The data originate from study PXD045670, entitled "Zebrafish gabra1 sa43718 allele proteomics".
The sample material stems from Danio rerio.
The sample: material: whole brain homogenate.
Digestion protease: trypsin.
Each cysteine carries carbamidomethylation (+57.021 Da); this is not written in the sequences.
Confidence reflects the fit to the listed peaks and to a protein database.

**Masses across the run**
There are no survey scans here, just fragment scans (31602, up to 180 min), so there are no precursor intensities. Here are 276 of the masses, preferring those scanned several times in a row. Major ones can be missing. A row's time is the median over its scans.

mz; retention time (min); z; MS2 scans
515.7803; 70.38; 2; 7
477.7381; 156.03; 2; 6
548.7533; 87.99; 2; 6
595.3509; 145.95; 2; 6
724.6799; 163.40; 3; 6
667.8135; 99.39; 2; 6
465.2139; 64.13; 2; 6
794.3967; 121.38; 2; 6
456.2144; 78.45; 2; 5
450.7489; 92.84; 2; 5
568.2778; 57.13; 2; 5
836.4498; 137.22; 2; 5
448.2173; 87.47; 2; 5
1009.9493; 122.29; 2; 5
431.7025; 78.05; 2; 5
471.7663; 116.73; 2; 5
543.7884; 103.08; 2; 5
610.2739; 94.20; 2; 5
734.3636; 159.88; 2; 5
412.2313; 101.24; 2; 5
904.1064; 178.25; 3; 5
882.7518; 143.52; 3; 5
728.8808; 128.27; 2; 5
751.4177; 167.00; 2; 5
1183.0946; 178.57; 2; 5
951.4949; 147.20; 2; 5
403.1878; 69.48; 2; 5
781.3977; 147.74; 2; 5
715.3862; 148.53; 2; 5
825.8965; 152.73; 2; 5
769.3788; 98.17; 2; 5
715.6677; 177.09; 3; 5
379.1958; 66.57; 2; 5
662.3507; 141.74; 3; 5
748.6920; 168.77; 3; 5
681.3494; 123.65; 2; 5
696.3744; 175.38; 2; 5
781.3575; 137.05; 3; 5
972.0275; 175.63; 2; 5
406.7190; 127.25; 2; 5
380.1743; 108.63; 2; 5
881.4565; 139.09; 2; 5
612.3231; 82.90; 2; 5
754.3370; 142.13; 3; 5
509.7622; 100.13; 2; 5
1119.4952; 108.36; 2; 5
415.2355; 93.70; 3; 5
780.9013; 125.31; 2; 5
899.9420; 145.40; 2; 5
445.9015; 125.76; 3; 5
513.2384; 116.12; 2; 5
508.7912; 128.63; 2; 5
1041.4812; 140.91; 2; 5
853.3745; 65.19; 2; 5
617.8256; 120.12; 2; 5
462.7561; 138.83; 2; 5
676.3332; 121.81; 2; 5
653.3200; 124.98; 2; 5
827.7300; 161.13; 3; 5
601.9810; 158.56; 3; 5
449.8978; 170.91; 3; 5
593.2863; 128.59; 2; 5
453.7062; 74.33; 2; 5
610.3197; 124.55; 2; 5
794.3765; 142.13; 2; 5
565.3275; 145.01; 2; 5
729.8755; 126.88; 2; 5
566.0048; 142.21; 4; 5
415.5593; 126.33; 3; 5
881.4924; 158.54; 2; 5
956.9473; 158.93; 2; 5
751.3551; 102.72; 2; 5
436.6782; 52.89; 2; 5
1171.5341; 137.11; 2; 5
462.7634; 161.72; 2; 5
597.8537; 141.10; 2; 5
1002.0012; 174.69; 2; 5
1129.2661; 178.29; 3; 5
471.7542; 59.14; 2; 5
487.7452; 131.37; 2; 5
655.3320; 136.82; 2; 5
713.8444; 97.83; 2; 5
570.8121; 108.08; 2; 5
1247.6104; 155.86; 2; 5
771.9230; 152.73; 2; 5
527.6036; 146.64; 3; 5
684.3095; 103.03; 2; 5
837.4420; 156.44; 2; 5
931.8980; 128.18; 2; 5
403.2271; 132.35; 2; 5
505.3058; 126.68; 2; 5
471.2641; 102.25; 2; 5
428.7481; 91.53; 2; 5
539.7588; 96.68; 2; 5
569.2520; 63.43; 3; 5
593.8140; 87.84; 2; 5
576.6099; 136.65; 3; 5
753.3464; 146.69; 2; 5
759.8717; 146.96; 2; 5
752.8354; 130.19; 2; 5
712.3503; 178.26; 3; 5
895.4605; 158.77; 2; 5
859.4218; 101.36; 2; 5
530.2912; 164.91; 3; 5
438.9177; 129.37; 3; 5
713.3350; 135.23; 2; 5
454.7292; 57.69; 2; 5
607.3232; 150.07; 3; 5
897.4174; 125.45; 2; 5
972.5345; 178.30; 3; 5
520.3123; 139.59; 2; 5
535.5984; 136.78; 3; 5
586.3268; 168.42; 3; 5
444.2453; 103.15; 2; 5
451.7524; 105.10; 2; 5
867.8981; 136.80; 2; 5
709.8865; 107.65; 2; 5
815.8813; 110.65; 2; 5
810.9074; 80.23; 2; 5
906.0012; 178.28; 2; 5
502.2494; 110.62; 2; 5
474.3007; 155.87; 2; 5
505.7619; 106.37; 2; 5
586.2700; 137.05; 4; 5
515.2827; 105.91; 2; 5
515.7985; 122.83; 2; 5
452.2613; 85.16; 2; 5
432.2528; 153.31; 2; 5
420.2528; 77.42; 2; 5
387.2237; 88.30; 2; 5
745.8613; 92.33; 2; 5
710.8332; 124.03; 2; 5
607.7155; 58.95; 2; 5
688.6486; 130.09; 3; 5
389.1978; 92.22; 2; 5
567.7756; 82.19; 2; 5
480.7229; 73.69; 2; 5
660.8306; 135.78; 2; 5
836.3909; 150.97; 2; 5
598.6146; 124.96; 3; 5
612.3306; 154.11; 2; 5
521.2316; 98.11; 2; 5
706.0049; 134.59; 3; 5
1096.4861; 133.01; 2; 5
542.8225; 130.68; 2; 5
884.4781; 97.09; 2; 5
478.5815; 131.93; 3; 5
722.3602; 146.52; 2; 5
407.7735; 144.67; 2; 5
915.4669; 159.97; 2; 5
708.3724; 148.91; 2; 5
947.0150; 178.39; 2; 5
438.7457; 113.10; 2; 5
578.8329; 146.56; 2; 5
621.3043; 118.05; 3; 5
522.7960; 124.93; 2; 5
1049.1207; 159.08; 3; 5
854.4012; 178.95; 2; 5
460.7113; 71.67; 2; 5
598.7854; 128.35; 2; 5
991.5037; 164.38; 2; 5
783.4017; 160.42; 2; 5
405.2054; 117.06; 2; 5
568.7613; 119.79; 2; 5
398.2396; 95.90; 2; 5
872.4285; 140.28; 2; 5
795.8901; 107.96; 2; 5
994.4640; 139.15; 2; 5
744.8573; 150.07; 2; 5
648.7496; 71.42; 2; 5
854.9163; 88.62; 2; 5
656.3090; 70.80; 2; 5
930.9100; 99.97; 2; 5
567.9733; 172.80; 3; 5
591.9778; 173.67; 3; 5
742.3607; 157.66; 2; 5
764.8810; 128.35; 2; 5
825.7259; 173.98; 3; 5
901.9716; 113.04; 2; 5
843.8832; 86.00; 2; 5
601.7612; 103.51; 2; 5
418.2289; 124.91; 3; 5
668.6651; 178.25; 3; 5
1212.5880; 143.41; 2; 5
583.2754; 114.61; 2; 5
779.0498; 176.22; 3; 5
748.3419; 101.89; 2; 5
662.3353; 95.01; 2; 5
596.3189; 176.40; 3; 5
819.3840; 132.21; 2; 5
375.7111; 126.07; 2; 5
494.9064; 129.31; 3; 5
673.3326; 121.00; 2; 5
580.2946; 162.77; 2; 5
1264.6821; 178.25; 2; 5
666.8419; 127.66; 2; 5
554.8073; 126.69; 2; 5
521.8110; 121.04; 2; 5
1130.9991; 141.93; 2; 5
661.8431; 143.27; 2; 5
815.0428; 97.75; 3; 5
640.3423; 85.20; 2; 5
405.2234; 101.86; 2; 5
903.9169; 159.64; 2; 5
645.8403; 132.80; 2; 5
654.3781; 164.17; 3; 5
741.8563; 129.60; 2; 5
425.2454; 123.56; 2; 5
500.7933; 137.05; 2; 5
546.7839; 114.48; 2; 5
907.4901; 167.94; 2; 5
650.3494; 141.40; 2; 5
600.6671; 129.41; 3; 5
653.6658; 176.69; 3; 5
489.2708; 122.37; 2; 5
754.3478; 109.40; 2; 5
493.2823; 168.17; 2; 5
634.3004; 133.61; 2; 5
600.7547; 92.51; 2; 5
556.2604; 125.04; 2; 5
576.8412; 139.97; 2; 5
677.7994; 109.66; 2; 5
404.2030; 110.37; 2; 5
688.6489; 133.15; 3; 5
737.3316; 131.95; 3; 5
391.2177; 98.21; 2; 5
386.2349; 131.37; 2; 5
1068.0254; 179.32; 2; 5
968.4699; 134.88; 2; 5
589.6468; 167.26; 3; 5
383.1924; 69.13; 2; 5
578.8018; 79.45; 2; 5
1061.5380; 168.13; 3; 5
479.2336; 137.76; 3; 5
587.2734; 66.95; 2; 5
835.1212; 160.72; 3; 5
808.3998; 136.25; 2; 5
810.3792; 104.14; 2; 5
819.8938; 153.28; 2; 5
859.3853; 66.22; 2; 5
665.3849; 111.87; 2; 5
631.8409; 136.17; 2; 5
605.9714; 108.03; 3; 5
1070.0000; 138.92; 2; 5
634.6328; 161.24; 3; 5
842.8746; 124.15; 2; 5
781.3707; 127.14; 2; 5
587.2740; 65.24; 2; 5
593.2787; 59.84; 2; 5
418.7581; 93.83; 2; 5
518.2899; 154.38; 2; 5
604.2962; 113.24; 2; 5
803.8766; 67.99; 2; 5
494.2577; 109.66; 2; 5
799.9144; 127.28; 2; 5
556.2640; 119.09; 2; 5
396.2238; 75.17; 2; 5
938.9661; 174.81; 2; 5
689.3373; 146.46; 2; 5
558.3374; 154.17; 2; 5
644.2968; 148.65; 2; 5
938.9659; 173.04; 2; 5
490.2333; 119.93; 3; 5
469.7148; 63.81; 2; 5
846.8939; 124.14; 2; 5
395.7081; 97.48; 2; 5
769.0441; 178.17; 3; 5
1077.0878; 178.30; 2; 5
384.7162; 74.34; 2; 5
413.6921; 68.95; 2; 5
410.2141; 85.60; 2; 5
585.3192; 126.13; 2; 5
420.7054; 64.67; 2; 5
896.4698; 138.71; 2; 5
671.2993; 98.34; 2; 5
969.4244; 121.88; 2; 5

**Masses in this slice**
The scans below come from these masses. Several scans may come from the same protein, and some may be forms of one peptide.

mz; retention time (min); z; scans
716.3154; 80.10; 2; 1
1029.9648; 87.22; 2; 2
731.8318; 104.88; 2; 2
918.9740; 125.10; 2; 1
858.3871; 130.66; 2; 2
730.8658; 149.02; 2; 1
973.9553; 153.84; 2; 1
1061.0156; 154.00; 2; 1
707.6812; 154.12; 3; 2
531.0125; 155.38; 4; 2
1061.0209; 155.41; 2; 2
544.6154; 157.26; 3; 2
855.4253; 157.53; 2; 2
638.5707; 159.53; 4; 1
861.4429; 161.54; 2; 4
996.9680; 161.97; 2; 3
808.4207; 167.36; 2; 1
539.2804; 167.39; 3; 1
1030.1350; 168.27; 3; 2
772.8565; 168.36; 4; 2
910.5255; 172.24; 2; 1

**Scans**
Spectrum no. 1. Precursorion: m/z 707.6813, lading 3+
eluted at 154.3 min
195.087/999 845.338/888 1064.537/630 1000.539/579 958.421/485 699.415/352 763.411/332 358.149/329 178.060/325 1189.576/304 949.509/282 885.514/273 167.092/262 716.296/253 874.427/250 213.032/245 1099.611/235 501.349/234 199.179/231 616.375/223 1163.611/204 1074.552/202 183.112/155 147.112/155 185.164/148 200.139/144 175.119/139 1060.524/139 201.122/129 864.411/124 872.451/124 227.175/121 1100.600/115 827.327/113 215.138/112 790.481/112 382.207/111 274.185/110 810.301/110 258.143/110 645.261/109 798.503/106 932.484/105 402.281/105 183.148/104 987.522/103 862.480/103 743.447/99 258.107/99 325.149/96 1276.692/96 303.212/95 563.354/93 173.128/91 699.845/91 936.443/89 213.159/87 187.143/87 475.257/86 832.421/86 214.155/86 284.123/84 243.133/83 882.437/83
Assigned peaks:
147.112,y1
303.212,y2
402.281,y3
501.349,y4
616.375,y5
763.411,y6
382.207,y6++
862.480,y7
949.509,y8
475.257,y8++
1064.537,y9
1163.611,y10
1276.692,y11
882.437,y16++
195.087,b2
358.149,b3
645.261,b6
716.296,b7
845.338,b8
958.421,b9
699.415,y6-CH4SO
885.514,y8-CH4SO
932.484,y8-NH3
1000.539,y9-CH4SO
1099.611,y10-CH4SO
827.327,b8-H2O
167.092,a2
185.164,internal-LV-CO
213.159,internal-LV
215.138,internal-EL-CO
243.133,internal-EL
258.107,internal-EGA
Best hit: GHYTEGAELVDSVM(ox)DVVRK (very strong, 99%)

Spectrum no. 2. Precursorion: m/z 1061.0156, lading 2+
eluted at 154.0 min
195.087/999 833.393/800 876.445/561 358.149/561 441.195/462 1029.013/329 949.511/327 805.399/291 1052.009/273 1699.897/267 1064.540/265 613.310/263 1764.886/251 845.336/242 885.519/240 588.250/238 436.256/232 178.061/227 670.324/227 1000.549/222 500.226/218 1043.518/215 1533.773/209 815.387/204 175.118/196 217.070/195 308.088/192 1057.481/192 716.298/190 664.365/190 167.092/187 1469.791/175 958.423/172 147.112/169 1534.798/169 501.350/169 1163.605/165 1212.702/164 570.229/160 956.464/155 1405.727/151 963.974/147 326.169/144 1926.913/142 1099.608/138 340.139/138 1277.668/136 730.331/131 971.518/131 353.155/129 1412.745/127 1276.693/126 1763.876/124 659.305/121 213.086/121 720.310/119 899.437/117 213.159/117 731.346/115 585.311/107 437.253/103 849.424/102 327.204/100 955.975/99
The same neutral mass as scan 1, at another charge and at about the same time. Recurring here: that scan's b8, b9, y1, y4, y8, y9, y10 and y11.
Assigned peaks:
147.112,y1
501.350,y4
949.511,y8
1064.540,y9
1163.605,y10
1276.693,y11
1405.727,y12
1763.876,y16
963.974,y17++
195.087,b2
358.149,b3
716.298,b7
845.336,b8
958.423,b9
1057.481,b10
1099.608,y10-CH4SO
1469.791,y14-CH4SO
340.139,b3-H2O
570.229,b5-H2O
167.092,a2
1029.013,prec-CH4SO++
1052.009,prec-H2O++
213.159,internal-LV
1764.886,y16 isotope
Best hit: GHYTEGAELVDSVM(ox)DVVRK (very strong, 99%)

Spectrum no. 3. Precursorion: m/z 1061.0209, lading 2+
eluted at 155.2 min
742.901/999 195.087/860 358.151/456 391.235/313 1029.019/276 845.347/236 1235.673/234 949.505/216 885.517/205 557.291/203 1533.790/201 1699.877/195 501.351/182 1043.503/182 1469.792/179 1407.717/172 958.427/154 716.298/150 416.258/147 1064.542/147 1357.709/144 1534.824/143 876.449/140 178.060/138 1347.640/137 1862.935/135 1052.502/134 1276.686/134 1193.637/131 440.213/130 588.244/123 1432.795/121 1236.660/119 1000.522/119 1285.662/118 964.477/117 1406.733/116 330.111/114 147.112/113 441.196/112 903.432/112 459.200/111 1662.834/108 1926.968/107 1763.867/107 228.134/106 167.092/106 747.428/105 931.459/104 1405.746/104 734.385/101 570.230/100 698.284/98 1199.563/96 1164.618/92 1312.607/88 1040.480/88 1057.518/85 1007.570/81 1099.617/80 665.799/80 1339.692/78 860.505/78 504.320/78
Same neutral mass as scan 1, at another charge. Shared peaks include scan 1's b7, b8, b9, y1, y4, y8, y9 and y11.
Assigned peaks:
147.112,y1
501.351,y4
949.505,y8
1064.542,y9
1276.686,y11
1405.746,y12
1533.790,y14
1662.834,y15
1763.867,y16
1926.968,y17
195.087,b2
358.151,b3
459.200,b4
588.244,b5
716.298,b7
845.347,b8
958.427,b9
885.517,y8-CH4SO
1469.792,y14-CH4SO
1699.877,y16-CH4SO
1862.935,y17-CH4SO
441.196,b4-H2O
570.230,b5-H2O
698.284,b7-H2O
167.092,a2
1029.019,prec-CH4SO++
1052.502,prec-NH3++
Best hit: GHYTEGAELVDSVM(ox)DVVRK (very strong, 99%)

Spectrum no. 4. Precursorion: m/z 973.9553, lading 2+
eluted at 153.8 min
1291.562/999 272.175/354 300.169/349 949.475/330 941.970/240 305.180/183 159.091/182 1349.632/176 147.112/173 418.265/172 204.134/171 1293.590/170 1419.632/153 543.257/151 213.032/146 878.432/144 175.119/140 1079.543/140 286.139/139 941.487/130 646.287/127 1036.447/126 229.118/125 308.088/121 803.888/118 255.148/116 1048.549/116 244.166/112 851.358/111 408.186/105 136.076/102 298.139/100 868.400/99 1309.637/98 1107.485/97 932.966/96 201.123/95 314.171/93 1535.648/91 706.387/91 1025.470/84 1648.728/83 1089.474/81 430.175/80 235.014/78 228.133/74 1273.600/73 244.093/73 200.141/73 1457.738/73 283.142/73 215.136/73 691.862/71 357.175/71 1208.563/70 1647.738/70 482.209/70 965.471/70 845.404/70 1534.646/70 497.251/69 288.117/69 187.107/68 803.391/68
Assigned peaks:
147.112,y1
851.358,y7
1036.447,y9
1107.485,y10
1291.562,y12
646.287,y12++
1419.632,y14
1534.646,y15
1647.738,y16
300.169,b2
1089.474,y10-H2O
1208.563,b12-NH3
272.175,a2
244.093,internal-DGA
286.139,internal-LDG
357.175,internal-LDGA
159.091,imm(W)
1535.648,y15 isotope
1648.728,y16 isotope
Best hit: WLLDGAPSAGQEEDETTK (strong, 90%)

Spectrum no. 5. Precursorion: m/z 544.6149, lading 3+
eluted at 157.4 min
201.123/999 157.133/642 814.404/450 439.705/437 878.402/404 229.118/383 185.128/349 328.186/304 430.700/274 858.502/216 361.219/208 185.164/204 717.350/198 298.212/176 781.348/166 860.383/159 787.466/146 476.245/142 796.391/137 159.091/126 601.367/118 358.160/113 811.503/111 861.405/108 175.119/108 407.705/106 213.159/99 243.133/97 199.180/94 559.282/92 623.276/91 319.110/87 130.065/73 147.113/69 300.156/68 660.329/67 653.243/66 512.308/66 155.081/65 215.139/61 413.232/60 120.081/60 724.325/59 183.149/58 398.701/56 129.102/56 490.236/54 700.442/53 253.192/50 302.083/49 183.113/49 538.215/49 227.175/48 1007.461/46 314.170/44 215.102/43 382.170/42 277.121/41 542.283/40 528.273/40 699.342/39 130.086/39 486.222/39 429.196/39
Assigned peaks:
175.119,y1
361.219,y3
476.245,y4
623.276,y5
724.325,y6
781.348,y7
878.402,y8
439.705,y8++
185.128,b2
298.212,b3
512.308,b5
559.282,y5-CH4SO
660.329,y6-CH4SO
717.350,y7-CH4SO
382.170,y7-H2O++
814.404,y8-CH4SO
407.705,y8-CH4SO++
430.700,y8-H2O++
157.133,a2
328.186,internal-LVD
358.160,internal-DLE
Best hit: AILVDLEPGTM(ox)DSVR (strong, 90%); or ALLVDLEPGTM(ox)DSVR (very weak, 10%)
Mass alone cannot separate the I and L versions.
Apparently also in the isolation window: DLASVNNLLK, 2+, precursor 543.81. Ions: y1 147.113, b2 229.118, b3 300.156, y5 601.367, y7 787.466, y8 858.502

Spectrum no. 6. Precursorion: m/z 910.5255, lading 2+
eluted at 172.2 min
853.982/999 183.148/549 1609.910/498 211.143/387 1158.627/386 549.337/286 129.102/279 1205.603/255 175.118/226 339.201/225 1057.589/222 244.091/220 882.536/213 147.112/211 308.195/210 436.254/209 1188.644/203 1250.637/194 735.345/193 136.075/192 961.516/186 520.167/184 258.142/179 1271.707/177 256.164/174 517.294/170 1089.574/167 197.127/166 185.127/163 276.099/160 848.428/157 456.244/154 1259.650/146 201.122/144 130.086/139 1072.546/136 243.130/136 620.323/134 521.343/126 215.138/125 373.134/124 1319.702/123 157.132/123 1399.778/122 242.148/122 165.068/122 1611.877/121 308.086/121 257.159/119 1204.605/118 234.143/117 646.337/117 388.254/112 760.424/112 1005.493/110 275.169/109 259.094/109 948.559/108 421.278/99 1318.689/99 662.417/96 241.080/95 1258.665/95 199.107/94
Assigned peaks:
147.112,y1
275.169,y2
388.254,y3
517.294,y4
646.337,y5
1057.589,y9
1158.627,y10
1271.707,y11
1399.778,y12
1609.910,y14
853.982,y15++
211.143,b2
308.195,b3
421.278,b4
549.337,b5
662.417,b6
129.102,y1-H2O
130.086,y1-NH3
257.159,y2-H2O
258.142,y2-NH3
183.148,a2
521.343,a5
197.127,internal-IT-H2O
215.138,internal-IT
242.148,internal-LQ
243.130,internal-LE
339.201,internal-PLQ
436.254,internal-PPLQ
Best hit: LPPLQITGLQLEELQK (strong, 90%)

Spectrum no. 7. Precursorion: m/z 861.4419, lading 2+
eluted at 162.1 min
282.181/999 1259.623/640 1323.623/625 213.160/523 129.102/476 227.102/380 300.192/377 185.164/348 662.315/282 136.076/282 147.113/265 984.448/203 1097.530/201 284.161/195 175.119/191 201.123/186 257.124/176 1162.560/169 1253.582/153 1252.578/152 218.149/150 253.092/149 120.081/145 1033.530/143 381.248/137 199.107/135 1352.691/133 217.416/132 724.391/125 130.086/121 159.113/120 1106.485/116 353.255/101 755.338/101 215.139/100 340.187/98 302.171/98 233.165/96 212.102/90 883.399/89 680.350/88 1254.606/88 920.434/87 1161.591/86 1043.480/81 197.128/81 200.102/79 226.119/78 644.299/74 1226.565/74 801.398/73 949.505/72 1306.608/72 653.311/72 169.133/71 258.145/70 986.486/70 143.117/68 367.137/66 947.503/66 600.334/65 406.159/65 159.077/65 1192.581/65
Assigned peaks:
147.113,y1
218.149,y2
755.338,y6
883.399,y7
984.448,y8
1097.530,y9
1226.565,y10
1323.623,y11
662.315,y11++
213.160,b2
300.192,b3
129.102,y1-H2O
130.086,y1-NH3
201.123,y2-NH3
1033.530,y9-CH4SO
1259.623,y11-CH4SO
1306.608,y11-NH3
653.311,y11-H2O++
282.181,b3-H2O
381.248,b4-H2O
185.164,a2
169.133,internal-VP-CO
197.128,internal-VP
199.107,internal-PE-CO
215.139,internal-LT
227.102,internal-PE
257.124,internal-QQ
284.161,internal-SVP
340.187,internal-PEL
120.081,imm(F)
Best hit: VLSVPELTQQM(ox)FDAK (very strong, 99%)

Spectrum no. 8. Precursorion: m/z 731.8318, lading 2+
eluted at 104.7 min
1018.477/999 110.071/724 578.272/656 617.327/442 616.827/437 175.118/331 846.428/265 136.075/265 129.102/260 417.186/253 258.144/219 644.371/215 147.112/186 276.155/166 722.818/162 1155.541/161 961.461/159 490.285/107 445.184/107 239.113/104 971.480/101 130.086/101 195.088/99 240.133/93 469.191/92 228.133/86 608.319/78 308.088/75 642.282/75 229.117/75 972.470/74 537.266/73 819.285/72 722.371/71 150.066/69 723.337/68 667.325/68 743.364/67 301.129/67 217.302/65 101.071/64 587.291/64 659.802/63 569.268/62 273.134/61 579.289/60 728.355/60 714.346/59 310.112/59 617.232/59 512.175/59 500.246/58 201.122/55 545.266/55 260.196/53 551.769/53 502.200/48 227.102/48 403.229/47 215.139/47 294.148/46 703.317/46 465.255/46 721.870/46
Assigned peaks:
175.118,y1
403.229,y3
644.371,y5
846.428,y7
961.461,y8
1018.477,y9
1155.541,y10
578.272,y10++
659.802,y11++
703.317,y12++
445.184,b4
502.200,b5
617.232,b6
819.285,b8
569.268,y10-H2O++
417.186,a4
722.818,prec-H2O++
195.088,internal-HG
201.122,internal-DL-CO
229.117,internal-DL
273.134,internal-YH-CO
301.129,internal-YH
310.112,internal-HGD
101.071,imm(Q)
110.071,imm(H)
136.075,imm(Y)
Best hit: GSYHGDSDLQLDR (very strong, 99%)

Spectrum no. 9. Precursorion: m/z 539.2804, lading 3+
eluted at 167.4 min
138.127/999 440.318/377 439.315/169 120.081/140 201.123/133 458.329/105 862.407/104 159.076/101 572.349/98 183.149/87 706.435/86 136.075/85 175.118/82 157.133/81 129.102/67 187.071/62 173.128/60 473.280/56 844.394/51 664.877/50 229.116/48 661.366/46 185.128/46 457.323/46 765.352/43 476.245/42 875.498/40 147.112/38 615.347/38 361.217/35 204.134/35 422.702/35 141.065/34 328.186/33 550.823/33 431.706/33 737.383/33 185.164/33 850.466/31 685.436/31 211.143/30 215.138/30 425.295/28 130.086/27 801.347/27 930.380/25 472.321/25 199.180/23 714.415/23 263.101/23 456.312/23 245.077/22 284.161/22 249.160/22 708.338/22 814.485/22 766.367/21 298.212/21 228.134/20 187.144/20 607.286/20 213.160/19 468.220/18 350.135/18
Relative to scan 5, this peptide measures about 16.00 Da lighter. Recurring here: scan 5's b2, b3, y1, y3 and y4. Shifted by that mass, divided by the ion's charge: that scan's y5 to 607.286, y6 to 708.338, y7 to 765.352, y8 to 862.407, y8++ to 431.706.
Assigned peaks:
175.118,y1
361.217,y3
476.245,y4
607.286,y5
708.338,y6
765.352,y7
862.407,y8
431.706,y8++
185.128,b2
298.212,b3
844.394,y8-H2O
422.702,y8-H2O++
157.133,a2
Best hit: AILVDLEPGTMDSVR (moderate, 80%); or ALLVDLEPGTMDSVR (very weak, 10%)
Mass alone cannot separate the I and L versions.
Apparently also in the isolation window: HSGSVAFDEIVNIAR, 3+, precursor 538.95. Ions: b5 468.220, y4 473.280, y5 572.349, y6 685.436, b8 801.347

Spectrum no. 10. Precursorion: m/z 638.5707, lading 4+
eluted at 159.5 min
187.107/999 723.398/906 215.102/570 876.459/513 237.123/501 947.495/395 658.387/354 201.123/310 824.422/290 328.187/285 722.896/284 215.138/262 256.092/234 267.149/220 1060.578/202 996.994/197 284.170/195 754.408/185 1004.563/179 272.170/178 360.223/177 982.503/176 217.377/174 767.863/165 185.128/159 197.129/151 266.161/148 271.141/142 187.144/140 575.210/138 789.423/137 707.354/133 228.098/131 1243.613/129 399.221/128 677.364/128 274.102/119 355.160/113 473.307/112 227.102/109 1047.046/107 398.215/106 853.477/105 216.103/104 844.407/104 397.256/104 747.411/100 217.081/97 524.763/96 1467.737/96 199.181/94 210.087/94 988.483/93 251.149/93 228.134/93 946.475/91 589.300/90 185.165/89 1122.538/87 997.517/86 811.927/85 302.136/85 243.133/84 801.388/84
Assigned peaks:
284.170,y2
397.256,y3
754.408,y6
853.477,y7
982.503,y8
1243.613,y11
946.475,y17++
996.994,y18++
187.107,b2
302.136,b3
266.161,y2-H2O
267.149,y2-NH3
1467.737,y13-NH3
988.483,y18-NH3++
256.092,internal-DGT-H2O
271.141,internal-NGV
274.102,internal-DGT
Best hit: SVDGTVTNGVHQLSSSEVDELLHK (strong, 90%)
Apparently also in the isolation window: DVLASMGQLNVK, 2+, precursor 637.84. Ions: b2 215.102, b3 328.187, y3 360.223, b4 399.221, y4 473.307, y6 658.387, y7 789.423, y8 876.459, y9 947.495, y10 1060.578

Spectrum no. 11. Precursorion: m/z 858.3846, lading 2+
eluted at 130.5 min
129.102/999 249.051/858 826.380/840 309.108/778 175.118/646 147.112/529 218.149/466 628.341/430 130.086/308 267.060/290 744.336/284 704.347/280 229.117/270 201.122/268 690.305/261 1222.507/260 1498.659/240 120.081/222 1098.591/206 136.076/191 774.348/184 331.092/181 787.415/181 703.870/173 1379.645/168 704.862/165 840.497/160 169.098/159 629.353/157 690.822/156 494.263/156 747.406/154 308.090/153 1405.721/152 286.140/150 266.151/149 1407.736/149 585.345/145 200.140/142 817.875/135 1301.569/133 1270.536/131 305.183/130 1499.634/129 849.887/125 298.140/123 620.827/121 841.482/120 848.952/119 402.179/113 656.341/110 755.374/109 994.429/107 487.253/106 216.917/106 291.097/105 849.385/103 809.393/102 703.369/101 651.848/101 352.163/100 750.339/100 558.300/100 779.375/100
Assigned peaks:
147.112,y1
218.149,y2
494.263,y4
1301.569,y10
744.336,y12++
229.117,b2
1222.507,b10
1498.659,b12
129.102,y1-H2O
130.086,y1-NH3
200.140,y2-H2O
298.140,b3-H2O
201.122,a2
849.385,prec-H2O++
849.887,prec-NH3++
120.081,imm(F)
136.076,imm(Y)
Best hit: IDSVDEERYDFEAK (strong, 90%)

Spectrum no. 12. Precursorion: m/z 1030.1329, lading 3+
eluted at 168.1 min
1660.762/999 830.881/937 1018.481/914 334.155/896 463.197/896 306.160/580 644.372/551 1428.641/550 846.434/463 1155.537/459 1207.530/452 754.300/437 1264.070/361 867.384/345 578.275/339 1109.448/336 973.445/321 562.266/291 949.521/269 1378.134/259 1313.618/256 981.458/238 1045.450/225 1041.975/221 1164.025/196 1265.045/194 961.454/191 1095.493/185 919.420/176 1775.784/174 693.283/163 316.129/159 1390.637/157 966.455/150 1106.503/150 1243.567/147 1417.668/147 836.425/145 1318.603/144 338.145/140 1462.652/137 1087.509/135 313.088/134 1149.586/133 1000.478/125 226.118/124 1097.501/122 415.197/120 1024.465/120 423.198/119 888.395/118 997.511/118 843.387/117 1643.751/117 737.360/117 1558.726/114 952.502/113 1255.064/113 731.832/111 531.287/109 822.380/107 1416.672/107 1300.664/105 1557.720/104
Relative to scan 8, this peptide measures about 1625.73 Da heavier. The peaks in common include scan 8's y5, y7, y8, y9, y10 and y10++.
Assigned peaks:
531.287,y4
644.372,y5
846.434,y7
961.454,y8
1018.481,y9
1155.537,y10
578.275,y10++
1318.603,y11
1462.652,y13
731.832,y13++
1660.762,y15
830.881,y15++
1775.784,y16
888.395,y16++
973.445,y18++
1041.975,y19++
1106.503,y20++
1207.530,y22++
1264.070,y23++
1378.134,y25++
334.155,b2
463.197,b3
562.266,b4
1313.618,b11
1428.641,b12
1000.478,y9-H2O
1097.501,y20-H2O++
1255.064,y23-H2O++
306.160,a2
1024.465,prec-NH3+++
316.129,internal-WE
415.197,internal-WEV
423.198,internal-HGID
Best hit: FWEVISDEHGIDPTGSYHGDSDLQLDR (very strong, 99%)

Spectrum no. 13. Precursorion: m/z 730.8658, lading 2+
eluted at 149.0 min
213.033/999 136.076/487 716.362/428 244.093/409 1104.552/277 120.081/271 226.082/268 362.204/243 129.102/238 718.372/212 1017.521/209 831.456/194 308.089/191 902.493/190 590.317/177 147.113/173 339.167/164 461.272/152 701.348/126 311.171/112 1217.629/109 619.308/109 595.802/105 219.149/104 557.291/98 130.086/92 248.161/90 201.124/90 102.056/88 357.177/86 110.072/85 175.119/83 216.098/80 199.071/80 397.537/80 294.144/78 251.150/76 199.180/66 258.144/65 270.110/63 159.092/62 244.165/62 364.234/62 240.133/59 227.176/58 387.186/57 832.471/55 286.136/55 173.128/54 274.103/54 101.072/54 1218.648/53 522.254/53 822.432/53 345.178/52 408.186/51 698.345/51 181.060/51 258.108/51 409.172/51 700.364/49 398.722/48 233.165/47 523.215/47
Assigned peaks:
147.113,y1
248.161,y2
362.204,y3
461.272,y4
590.317,y5
718.372,y6
831.456,y7
902.493,y8
1017.521,y9
1104.552,y10
1217.629,y11
244.093,b2
357.177,b3
129.102,y1-H2O
130.086,y1-NH3
345.178,y3-NH3
700.364,y6-H2O
701.348,y6-NH3
226.082,b2-H2O
339.167,b3-H2O
102.056,a1
216.098,a2
173.128,internal-LS-CO
201.124,internal-LS
258.108,internal-QE
274.103,internal-SDA
387.186,internal-LSDA
101.072,imm(Q)
Best hit: ENLSDALQEVNTK (very strong, 99%)

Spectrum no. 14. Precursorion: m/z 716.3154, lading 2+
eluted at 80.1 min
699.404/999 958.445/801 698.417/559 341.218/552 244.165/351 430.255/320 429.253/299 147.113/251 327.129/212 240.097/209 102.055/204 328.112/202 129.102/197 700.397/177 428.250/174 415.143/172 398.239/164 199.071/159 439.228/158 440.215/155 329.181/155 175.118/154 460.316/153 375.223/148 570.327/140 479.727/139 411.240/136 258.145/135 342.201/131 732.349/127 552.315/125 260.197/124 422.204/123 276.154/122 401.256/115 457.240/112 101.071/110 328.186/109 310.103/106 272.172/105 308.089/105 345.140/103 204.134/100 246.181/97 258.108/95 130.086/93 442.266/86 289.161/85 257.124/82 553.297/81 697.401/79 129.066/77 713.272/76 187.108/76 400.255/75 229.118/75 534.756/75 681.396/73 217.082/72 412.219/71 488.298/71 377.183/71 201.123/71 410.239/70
Assigned peaks:
147.113,y1
246.181,y2
375.223,y3
732.349,y7
958.445,y9
479.727,y9++
217.082,b2
129.102,y1-H2O
130.086,y1-NH3
428.250,y4-H2O
534.756,y10-H2O++
199.071,b2-H2O
328.112,b3-H2O
102.055,a1
327.129,internal-SEQ-H2O
345.140,internal-SEQ
101.071,imm(Q)
Best hit: ESEQPEGDNAEVK (very strong, 98%)

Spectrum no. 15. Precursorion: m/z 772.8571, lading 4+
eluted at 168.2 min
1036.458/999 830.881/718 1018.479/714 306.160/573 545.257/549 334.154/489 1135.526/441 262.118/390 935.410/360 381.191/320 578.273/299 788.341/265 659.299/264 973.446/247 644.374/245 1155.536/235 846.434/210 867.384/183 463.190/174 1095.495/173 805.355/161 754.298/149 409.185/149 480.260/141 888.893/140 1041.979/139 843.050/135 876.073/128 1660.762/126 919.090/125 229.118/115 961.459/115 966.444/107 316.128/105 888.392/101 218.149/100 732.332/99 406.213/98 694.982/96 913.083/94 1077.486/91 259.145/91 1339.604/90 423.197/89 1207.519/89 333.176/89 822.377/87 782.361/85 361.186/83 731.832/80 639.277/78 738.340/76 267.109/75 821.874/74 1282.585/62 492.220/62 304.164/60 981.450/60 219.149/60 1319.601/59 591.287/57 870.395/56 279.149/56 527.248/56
The same neutral mass as scan 12, at another charge and at about the same time. The peaks in common include scan 12's y10++, y13++, y15, y15++, y16++, y18++, y19++ and y22++.
Assigned peaks:
644.374,y5
846.434,y7
961.459,y8
1018.479,y9
1155.536,y10
578.273,y10++
731.832,y13++
782.361,y14++
1660.762,y15
830.881,y15++
888.392,y16++
973.446,y18++
1041.979,y19++
694.982,y19+++
1207.519,y22++
805.355,y22+++
843.050,y23+++
876.073,y24+++
919.090,y25+++
334.154,b2
821.874,y15-H2O++
822.377,y15-NH3++
306.160,a2
229.118,internal-EV
267.109,internal-EH
316.128,internal-WE
423.197,internal-HGID
732.332,y13++ isotope
888.893,y16++ isotope
Best hit: FWEVISDEHGIDPTGSYHGDSDLQLDR (very strong, 99%)
Apparently also in the isolation window: GFGFVTFENPDDAK, 2+, precursor 772.36. Ions: y2 218.149, b3 262.118, y3 333.176, b4 409.185, y5 545.257, y6 659.299, y7 788.341, y8 935.410, y9 1036.458, y10 1135.526

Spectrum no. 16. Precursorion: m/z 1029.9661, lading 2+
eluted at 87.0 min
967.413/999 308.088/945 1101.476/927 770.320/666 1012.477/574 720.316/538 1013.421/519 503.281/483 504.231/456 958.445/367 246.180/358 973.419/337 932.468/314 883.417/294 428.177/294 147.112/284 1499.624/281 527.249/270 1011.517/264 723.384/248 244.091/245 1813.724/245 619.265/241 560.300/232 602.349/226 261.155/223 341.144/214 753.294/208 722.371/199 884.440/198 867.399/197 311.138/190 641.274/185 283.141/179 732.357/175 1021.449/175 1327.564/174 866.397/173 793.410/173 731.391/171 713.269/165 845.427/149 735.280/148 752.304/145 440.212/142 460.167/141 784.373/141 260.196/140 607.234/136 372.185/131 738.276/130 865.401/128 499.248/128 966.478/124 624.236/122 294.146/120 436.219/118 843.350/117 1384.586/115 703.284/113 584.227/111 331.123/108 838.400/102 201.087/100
Relative to scan 14, this peptide measures about 627.30 Da heavier. Recurring here: scan 14's y1, y2, y7 and y9.
Assigned peaks:
147.112,y1
246.180,y2
560.300,y5
732.357,y7
958.445,y9
865.401,y16++
201.087,b2
973.419,b9
1101.476,b10
1327.564,b12
1384.586,b13
1499.624,b14
1813.724,b17
1021.449,prec-NH3++
584.227,internal-PEGDNA
Best hit: AEEAARESEQPEGDNAEVK (very strong, 99%)

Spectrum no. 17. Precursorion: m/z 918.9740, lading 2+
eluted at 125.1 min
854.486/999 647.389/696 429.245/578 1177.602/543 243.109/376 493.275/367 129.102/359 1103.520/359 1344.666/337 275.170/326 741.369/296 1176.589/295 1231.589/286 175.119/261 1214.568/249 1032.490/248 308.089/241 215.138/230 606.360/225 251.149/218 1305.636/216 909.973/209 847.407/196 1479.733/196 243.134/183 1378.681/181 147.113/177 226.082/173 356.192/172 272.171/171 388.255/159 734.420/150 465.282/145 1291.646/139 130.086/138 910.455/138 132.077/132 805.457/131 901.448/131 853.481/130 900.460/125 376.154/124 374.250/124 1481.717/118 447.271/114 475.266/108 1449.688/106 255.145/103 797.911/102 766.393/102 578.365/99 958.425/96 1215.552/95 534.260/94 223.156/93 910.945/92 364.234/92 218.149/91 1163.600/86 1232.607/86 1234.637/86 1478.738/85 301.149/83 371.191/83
Assigned peaks:
147.113,y1
218.149,y2
275.170,y3
388.255,y4
847.407,y8
1032.490,y10
1103.520,y11
1231.589,y12
1344.666,y13
1481.717,y14
741.369,y14++
797.911,y15++
243.134,b2
493.275,b4
606.360,b5
734.420,b6
805.457,b7
1449.688,b13
129.102,y1-H2O
130.086,y1-NH3
1214.568,y12-NH3
475.266,b4-H2O
215.138,a2
465.282,a4
578.365,a5
909.973,prec-H2O++
910.455,prec-NH3++
356.192,internal-NQI
364.234,internal-ILH
Best hit: EILHLQAGQCGNQIGAK (very strong, 99%)

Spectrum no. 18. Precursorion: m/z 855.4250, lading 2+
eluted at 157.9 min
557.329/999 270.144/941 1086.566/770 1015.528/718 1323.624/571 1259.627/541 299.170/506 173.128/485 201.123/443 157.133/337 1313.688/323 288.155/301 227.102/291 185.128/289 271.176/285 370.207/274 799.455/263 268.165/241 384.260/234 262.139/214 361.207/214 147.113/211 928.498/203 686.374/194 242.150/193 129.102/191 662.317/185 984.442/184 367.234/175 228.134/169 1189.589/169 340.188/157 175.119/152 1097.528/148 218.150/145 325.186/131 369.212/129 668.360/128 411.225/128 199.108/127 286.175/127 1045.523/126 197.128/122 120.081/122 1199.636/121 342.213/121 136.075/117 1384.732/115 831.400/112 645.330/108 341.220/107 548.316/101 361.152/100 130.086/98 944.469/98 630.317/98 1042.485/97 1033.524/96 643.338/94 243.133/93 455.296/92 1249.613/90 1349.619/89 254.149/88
Assigned peaks:
147.113,y1
218.150,y2
984.442,y8
1097.528,y9
1323.624,y11
662.317,y11++
201.123,b2
288.155,b3
129.102,y1-H2O
130.086,y1-NH3
1033.524,y9-CH4SO
1259.627,y11-CH4SO
630.317,y11-CH4SO++
270.144,b3-H2O
369.212,b4-H2O
173.128,a2
340.188,internal-PEL
120.081,imm(F)
Best hit: SLSVPELTQQM(ox)FDAK (very strong, 99%)

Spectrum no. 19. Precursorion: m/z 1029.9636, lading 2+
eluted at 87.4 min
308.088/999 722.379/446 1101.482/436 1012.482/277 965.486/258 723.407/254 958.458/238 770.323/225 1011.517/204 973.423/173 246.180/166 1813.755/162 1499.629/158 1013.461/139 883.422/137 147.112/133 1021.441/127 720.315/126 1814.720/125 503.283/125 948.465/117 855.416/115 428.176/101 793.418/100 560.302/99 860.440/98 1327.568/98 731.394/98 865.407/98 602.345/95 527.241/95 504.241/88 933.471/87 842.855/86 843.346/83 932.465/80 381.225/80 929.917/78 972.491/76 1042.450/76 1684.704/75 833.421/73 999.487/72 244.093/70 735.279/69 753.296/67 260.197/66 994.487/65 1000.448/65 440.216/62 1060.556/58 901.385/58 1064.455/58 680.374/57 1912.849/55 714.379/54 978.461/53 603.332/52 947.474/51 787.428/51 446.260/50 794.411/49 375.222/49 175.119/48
Same precursor as scan 16 and at about the same time. The peaks in common include that scan's b12, b14, b17, y1, y2, y5, y9 and y16++.
Assigned peaks:
147.112,y1
246.180,y2
375.222,y3
446.260,y4
560.302,y5
958.458,y9
865.407,y16++
929.917,y17++
973.423,b9
1101.482,b10
1327.568,b12
1499.629,b14
1684.704,b16
842.855,b16++
1813.755,b17
1912.849,b18
1021.441,prec-NH3++
Best hit: AEEAARESEQPEGDNAEVK (very strong, 99%)

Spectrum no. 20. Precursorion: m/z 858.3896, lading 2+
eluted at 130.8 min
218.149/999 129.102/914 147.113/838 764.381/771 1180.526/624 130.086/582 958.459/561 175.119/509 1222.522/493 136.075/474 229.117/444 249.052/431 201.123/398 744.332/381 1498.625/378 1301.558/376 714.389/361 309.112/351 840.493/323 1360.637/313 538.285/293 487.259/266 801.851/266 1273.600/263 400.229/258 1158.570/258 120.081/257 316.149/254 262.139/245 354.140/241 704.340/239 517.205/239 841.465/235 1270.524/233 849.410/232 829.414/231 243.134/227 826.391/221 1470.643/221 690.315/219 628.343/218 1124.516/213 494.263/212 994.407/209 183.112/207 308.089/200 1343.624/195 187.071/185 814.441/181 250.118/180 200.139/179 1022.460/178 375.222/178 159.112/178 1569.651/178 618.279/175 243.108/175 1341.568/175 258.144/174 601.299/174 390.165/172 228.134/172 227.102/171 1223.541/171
Same precursor as scan 11 and at about the same time. The peaks in common include scan 11's b2, b10, y1, y2, y4, y10 and y12++.
Assigned peaks:
147.113,y1
218.149,y2
494.263,y4
1301.558,y10
744.332,y12++
801.851,y13++
229.117,b2
316.149,b3
1222.522,b10
1498.625,b12
1569.651,b13
129.102,y1-H2O
130.086,y1-NH3
200.139,y2-H2O
1470.643,y12-NH3
201.123,a2
120.081,imm(F)
136.075,imm(Y)
Best hit: IDSVDEERYDFEAK (very strong, 99%)

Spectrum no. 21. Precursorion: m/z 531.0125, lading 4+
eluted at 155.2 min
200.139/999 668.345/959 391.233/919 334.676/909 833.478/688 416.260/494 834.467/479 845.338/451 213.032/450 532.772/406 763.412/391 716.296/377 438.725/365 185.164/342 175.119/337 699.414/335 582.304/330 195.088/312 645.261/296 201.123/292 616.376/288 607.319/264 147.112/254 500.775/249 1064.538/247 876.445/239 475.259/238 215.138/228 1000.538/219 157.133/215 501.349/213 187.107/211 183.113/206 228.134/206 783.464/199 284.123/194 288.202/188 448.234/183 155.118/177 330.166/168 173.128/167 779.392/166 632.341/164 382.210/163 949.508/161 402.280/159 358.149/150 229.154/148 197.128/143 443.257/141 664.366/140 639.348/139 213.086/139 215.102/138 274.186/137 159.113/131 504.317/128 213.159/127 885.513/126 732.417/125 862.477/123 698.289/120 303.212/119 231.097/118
The same neutral mass as scan 1, in a different charge state. Shared peaks include scan 1's y4, y5, y6, y6++, y7, y8, y8++ and y9.
Assigned peaks:
147.112,y1
303.212,y2
402.280,y3
501.349,y4
616.376,y5
763.412,y6
382.210,y6++
862.477,y7
949.508,y8
475.259,y8++
1064.538,y9
532.772,y9++
582.304,y10++
195.088,b2
358.149,b3
645.261,b6
716.296,b7
845.338,b8
699.414,y6-CH4SO
885.513,y8-CH4SO
443.257,y8-CH4SO++
1000.538,y9-CH4SO
500.775,y9-CH4SO++
698.289,b7-H2O
Best hit: GHYTEGAELVDSVM(ox)DVVRK (very strong, 99%)

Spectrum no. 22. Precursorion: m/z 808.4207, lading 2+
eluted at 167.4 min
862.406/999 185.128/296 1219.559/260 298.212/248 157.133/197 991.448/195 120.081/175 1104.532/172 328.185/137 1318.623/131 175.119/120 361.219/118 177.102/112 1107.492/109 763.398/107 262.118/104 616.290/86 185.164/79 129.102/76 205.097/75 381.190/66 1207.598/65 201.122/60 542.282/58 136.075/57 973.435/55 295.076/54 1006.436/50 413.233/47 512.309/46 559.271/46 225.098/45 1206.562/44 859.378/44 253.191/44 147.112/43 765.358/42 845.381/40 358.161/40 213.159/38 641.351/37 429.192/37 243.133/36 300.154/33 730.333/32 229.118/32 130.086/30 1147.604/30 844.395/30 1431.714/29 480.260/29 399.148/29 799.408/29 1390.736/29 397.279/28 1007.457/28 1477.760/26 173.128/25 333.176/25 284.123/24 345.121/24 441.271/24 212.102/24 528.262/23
Against scan 5, the neutral mass is about 16.00 Da lighter. The peaks in common include scan 5's b2, b3, b5, y1 and y3. Moved by the same mass: scan 5's y7 to 765.358, y8 to 862.406.
Assigned peaks:
175.119,y1
361.219,y3
765.358,y7
862.406,y8
991.448,y9
1104.532,y10
1219.559,y11
1318.623,y12
1431.714,y13
185.128,b2
298.212,b3
397.279,b4
512.309,b5
844.395,y8-H2O
845.381,y8-NH3
973.435,y9-H2O
157.133,a2
799.408,prec-H2O++
185.164,internal-LV-CO
201.122,internal-DL-CO
213.159,internal-LV
229.118,internal-DL
243.133,internal-LE
284.123,internal-EPG
328.185,internal-LVD
358.161,internal-DLE
441.271,internal-ILVD
Best hit: AILVDLEPGTMDSVR (strong, 90%); or ALLVDLEPGTMDSVR (very weak, 10%)
Mass alone cannot separate the I and L versions.

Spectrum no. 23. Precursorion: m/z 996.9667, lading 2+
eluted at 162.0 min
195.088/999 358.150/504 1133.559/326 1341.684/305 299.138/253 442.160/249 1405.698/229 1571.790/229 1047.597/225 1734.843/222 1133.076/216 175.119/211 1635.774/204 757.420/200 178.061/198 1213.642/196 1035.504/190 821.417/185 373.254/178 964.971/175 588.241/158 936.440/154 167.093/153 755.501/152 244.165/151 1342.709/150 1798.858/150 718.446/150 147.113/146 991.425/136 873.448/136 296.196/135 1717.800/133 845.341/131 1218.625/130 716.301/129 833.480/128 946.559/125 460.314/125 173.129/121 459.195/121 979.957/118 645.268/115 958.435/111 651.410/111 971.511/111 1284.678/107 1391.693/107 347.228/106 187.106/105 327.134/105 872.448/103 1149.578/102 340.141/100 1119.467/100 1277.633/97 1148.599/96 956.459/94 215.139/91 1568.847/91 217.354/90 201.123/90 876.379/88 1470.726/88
Relative to scan 2, the neutral mass is about 128.10 Da lighter. Shared peaks include scan 2's b2, b3, b7, b8 and b9. Moved by the same mass: that scan's y4 to 373.254 (y3 here), y8 to 821.417 (y7 here), y9 to 936.440 (y8 here), y10 to 1035.504 (y9 here), y11 to 1148.599 (y10 here).
Assigned peaks:
175.119,y1
373.254,y3
821.417,y7
936.440,y8
1035.504,y9
1148.599,y10
1277.633,y11
1405.698,y13
1635.774,y15
1798.858,y16
195.088,b2
358.150,b3
459.195,b4
588.241,b5
645.268,b6
716.301,b7
845.341,b8
958.435,b9
757.420,y7-CH4SO
872.448,y8-CH4SO
971.511,y9-CH4SO
1213.642,y11-CH4SO
1284.678,y12-CH4SO
1571.790,y15-CH4SO
1734.843,y16-CH4SO
340.141,b3-H2O
167.093,a2
964.971,prec-CH4SO++
Best hit: GHYTEGAELVDSVM(ox)DVVR (very strong, 99%)

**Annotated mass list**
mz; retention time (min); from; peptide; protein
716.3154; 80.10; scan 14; ESEQPEGDNAEVK; palm1a
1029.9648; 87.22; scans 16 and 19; AEEAARESEQPEGDNAEVK; palm1a
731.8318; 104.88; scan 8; GSYHGDSDLQLDR; tubb4b
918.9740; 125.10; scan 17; EILHLQAGQCGNQIGAK; a variant or close relative of tubb4b
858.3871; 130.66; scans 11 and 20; IDSVDEERYDFEAK; tnni1c
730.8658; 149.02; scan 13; ENLSDALQEVNTK; palm1a
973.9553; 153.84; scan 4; WLLDGAPSAGQEEDETTK; palm1a
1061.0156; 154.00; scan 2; GHYTEGAELVDSVM(ox)DVVRK; a variant or close relative of tubb4b
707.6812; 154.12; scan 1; GHYTEGAELVDSVM(ox)DVVRK; a variant or close relative of tubb4b
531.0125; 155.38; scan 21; GHYTEGAELVDSVM(ox)DVVRK; a variant or close relative of tubb4b
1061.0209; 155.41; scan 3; GHYTEGAELVDSVM(ox)DVVRK; a variant or close relative of tubb4b
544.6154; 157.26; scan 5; AILVDLEPGTM(ox)DSVR; a variant or close relative of tubb4b
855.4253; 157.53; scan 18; SLSVPELTQQM(ox)FDAK; a variant or close relative of tubb4b
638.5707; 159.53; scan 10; SVDGTVTNGVHQLSSSEVDELLHK; palm1a
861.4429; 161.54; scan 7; VLSVPELTQQM(ox)FDAK; a variant or close relative of tubb4b
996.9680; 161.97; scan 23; GHYTEGAELVDSVM(ox)DVVR; a variant or close relative of tubb4b
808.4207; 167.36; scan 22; AILVDLEPGTMDSVR; a variant or close relative of tubb4b
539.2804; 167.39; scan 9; AILVDLEPGTMDSVR (I or L uncertain); a variant or close relative of tubb4b
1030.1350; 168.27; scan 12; FWEVISDEHGIDPTGSYHGDSDLQLDR; tubb4b
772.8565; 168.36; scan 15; FWEVISDEHGIDPTGSYHGDSDLQLDR; tubb4b
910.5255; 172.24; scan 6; LPPLQITGLQLEELQK; tnni1c

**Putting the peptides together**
- Scans 1, 2, 3, 5, 7, 8, 9, 12, 15, 17, 18, 21, 22 and 23: 8 peptides of Tubulin beta chain (tubb4b, Q6P5M9) or of its close relatives.
- Scans 4, 10, 13, 14, 16 and 19: 5 peptides of Paralemmin-1 (palm1a, Q568R7). These scans cover residues 52-69, 106-118, 137-160 and 290-308 of its 321 residues.
- Scans 6, 11 and 20: 2 peptides of Troponin I, skeletal, slow c isoform X1 (tnni1c, A0AC58HUK7). These scans cover residues 107-122 and 131-144 of its 245 residues.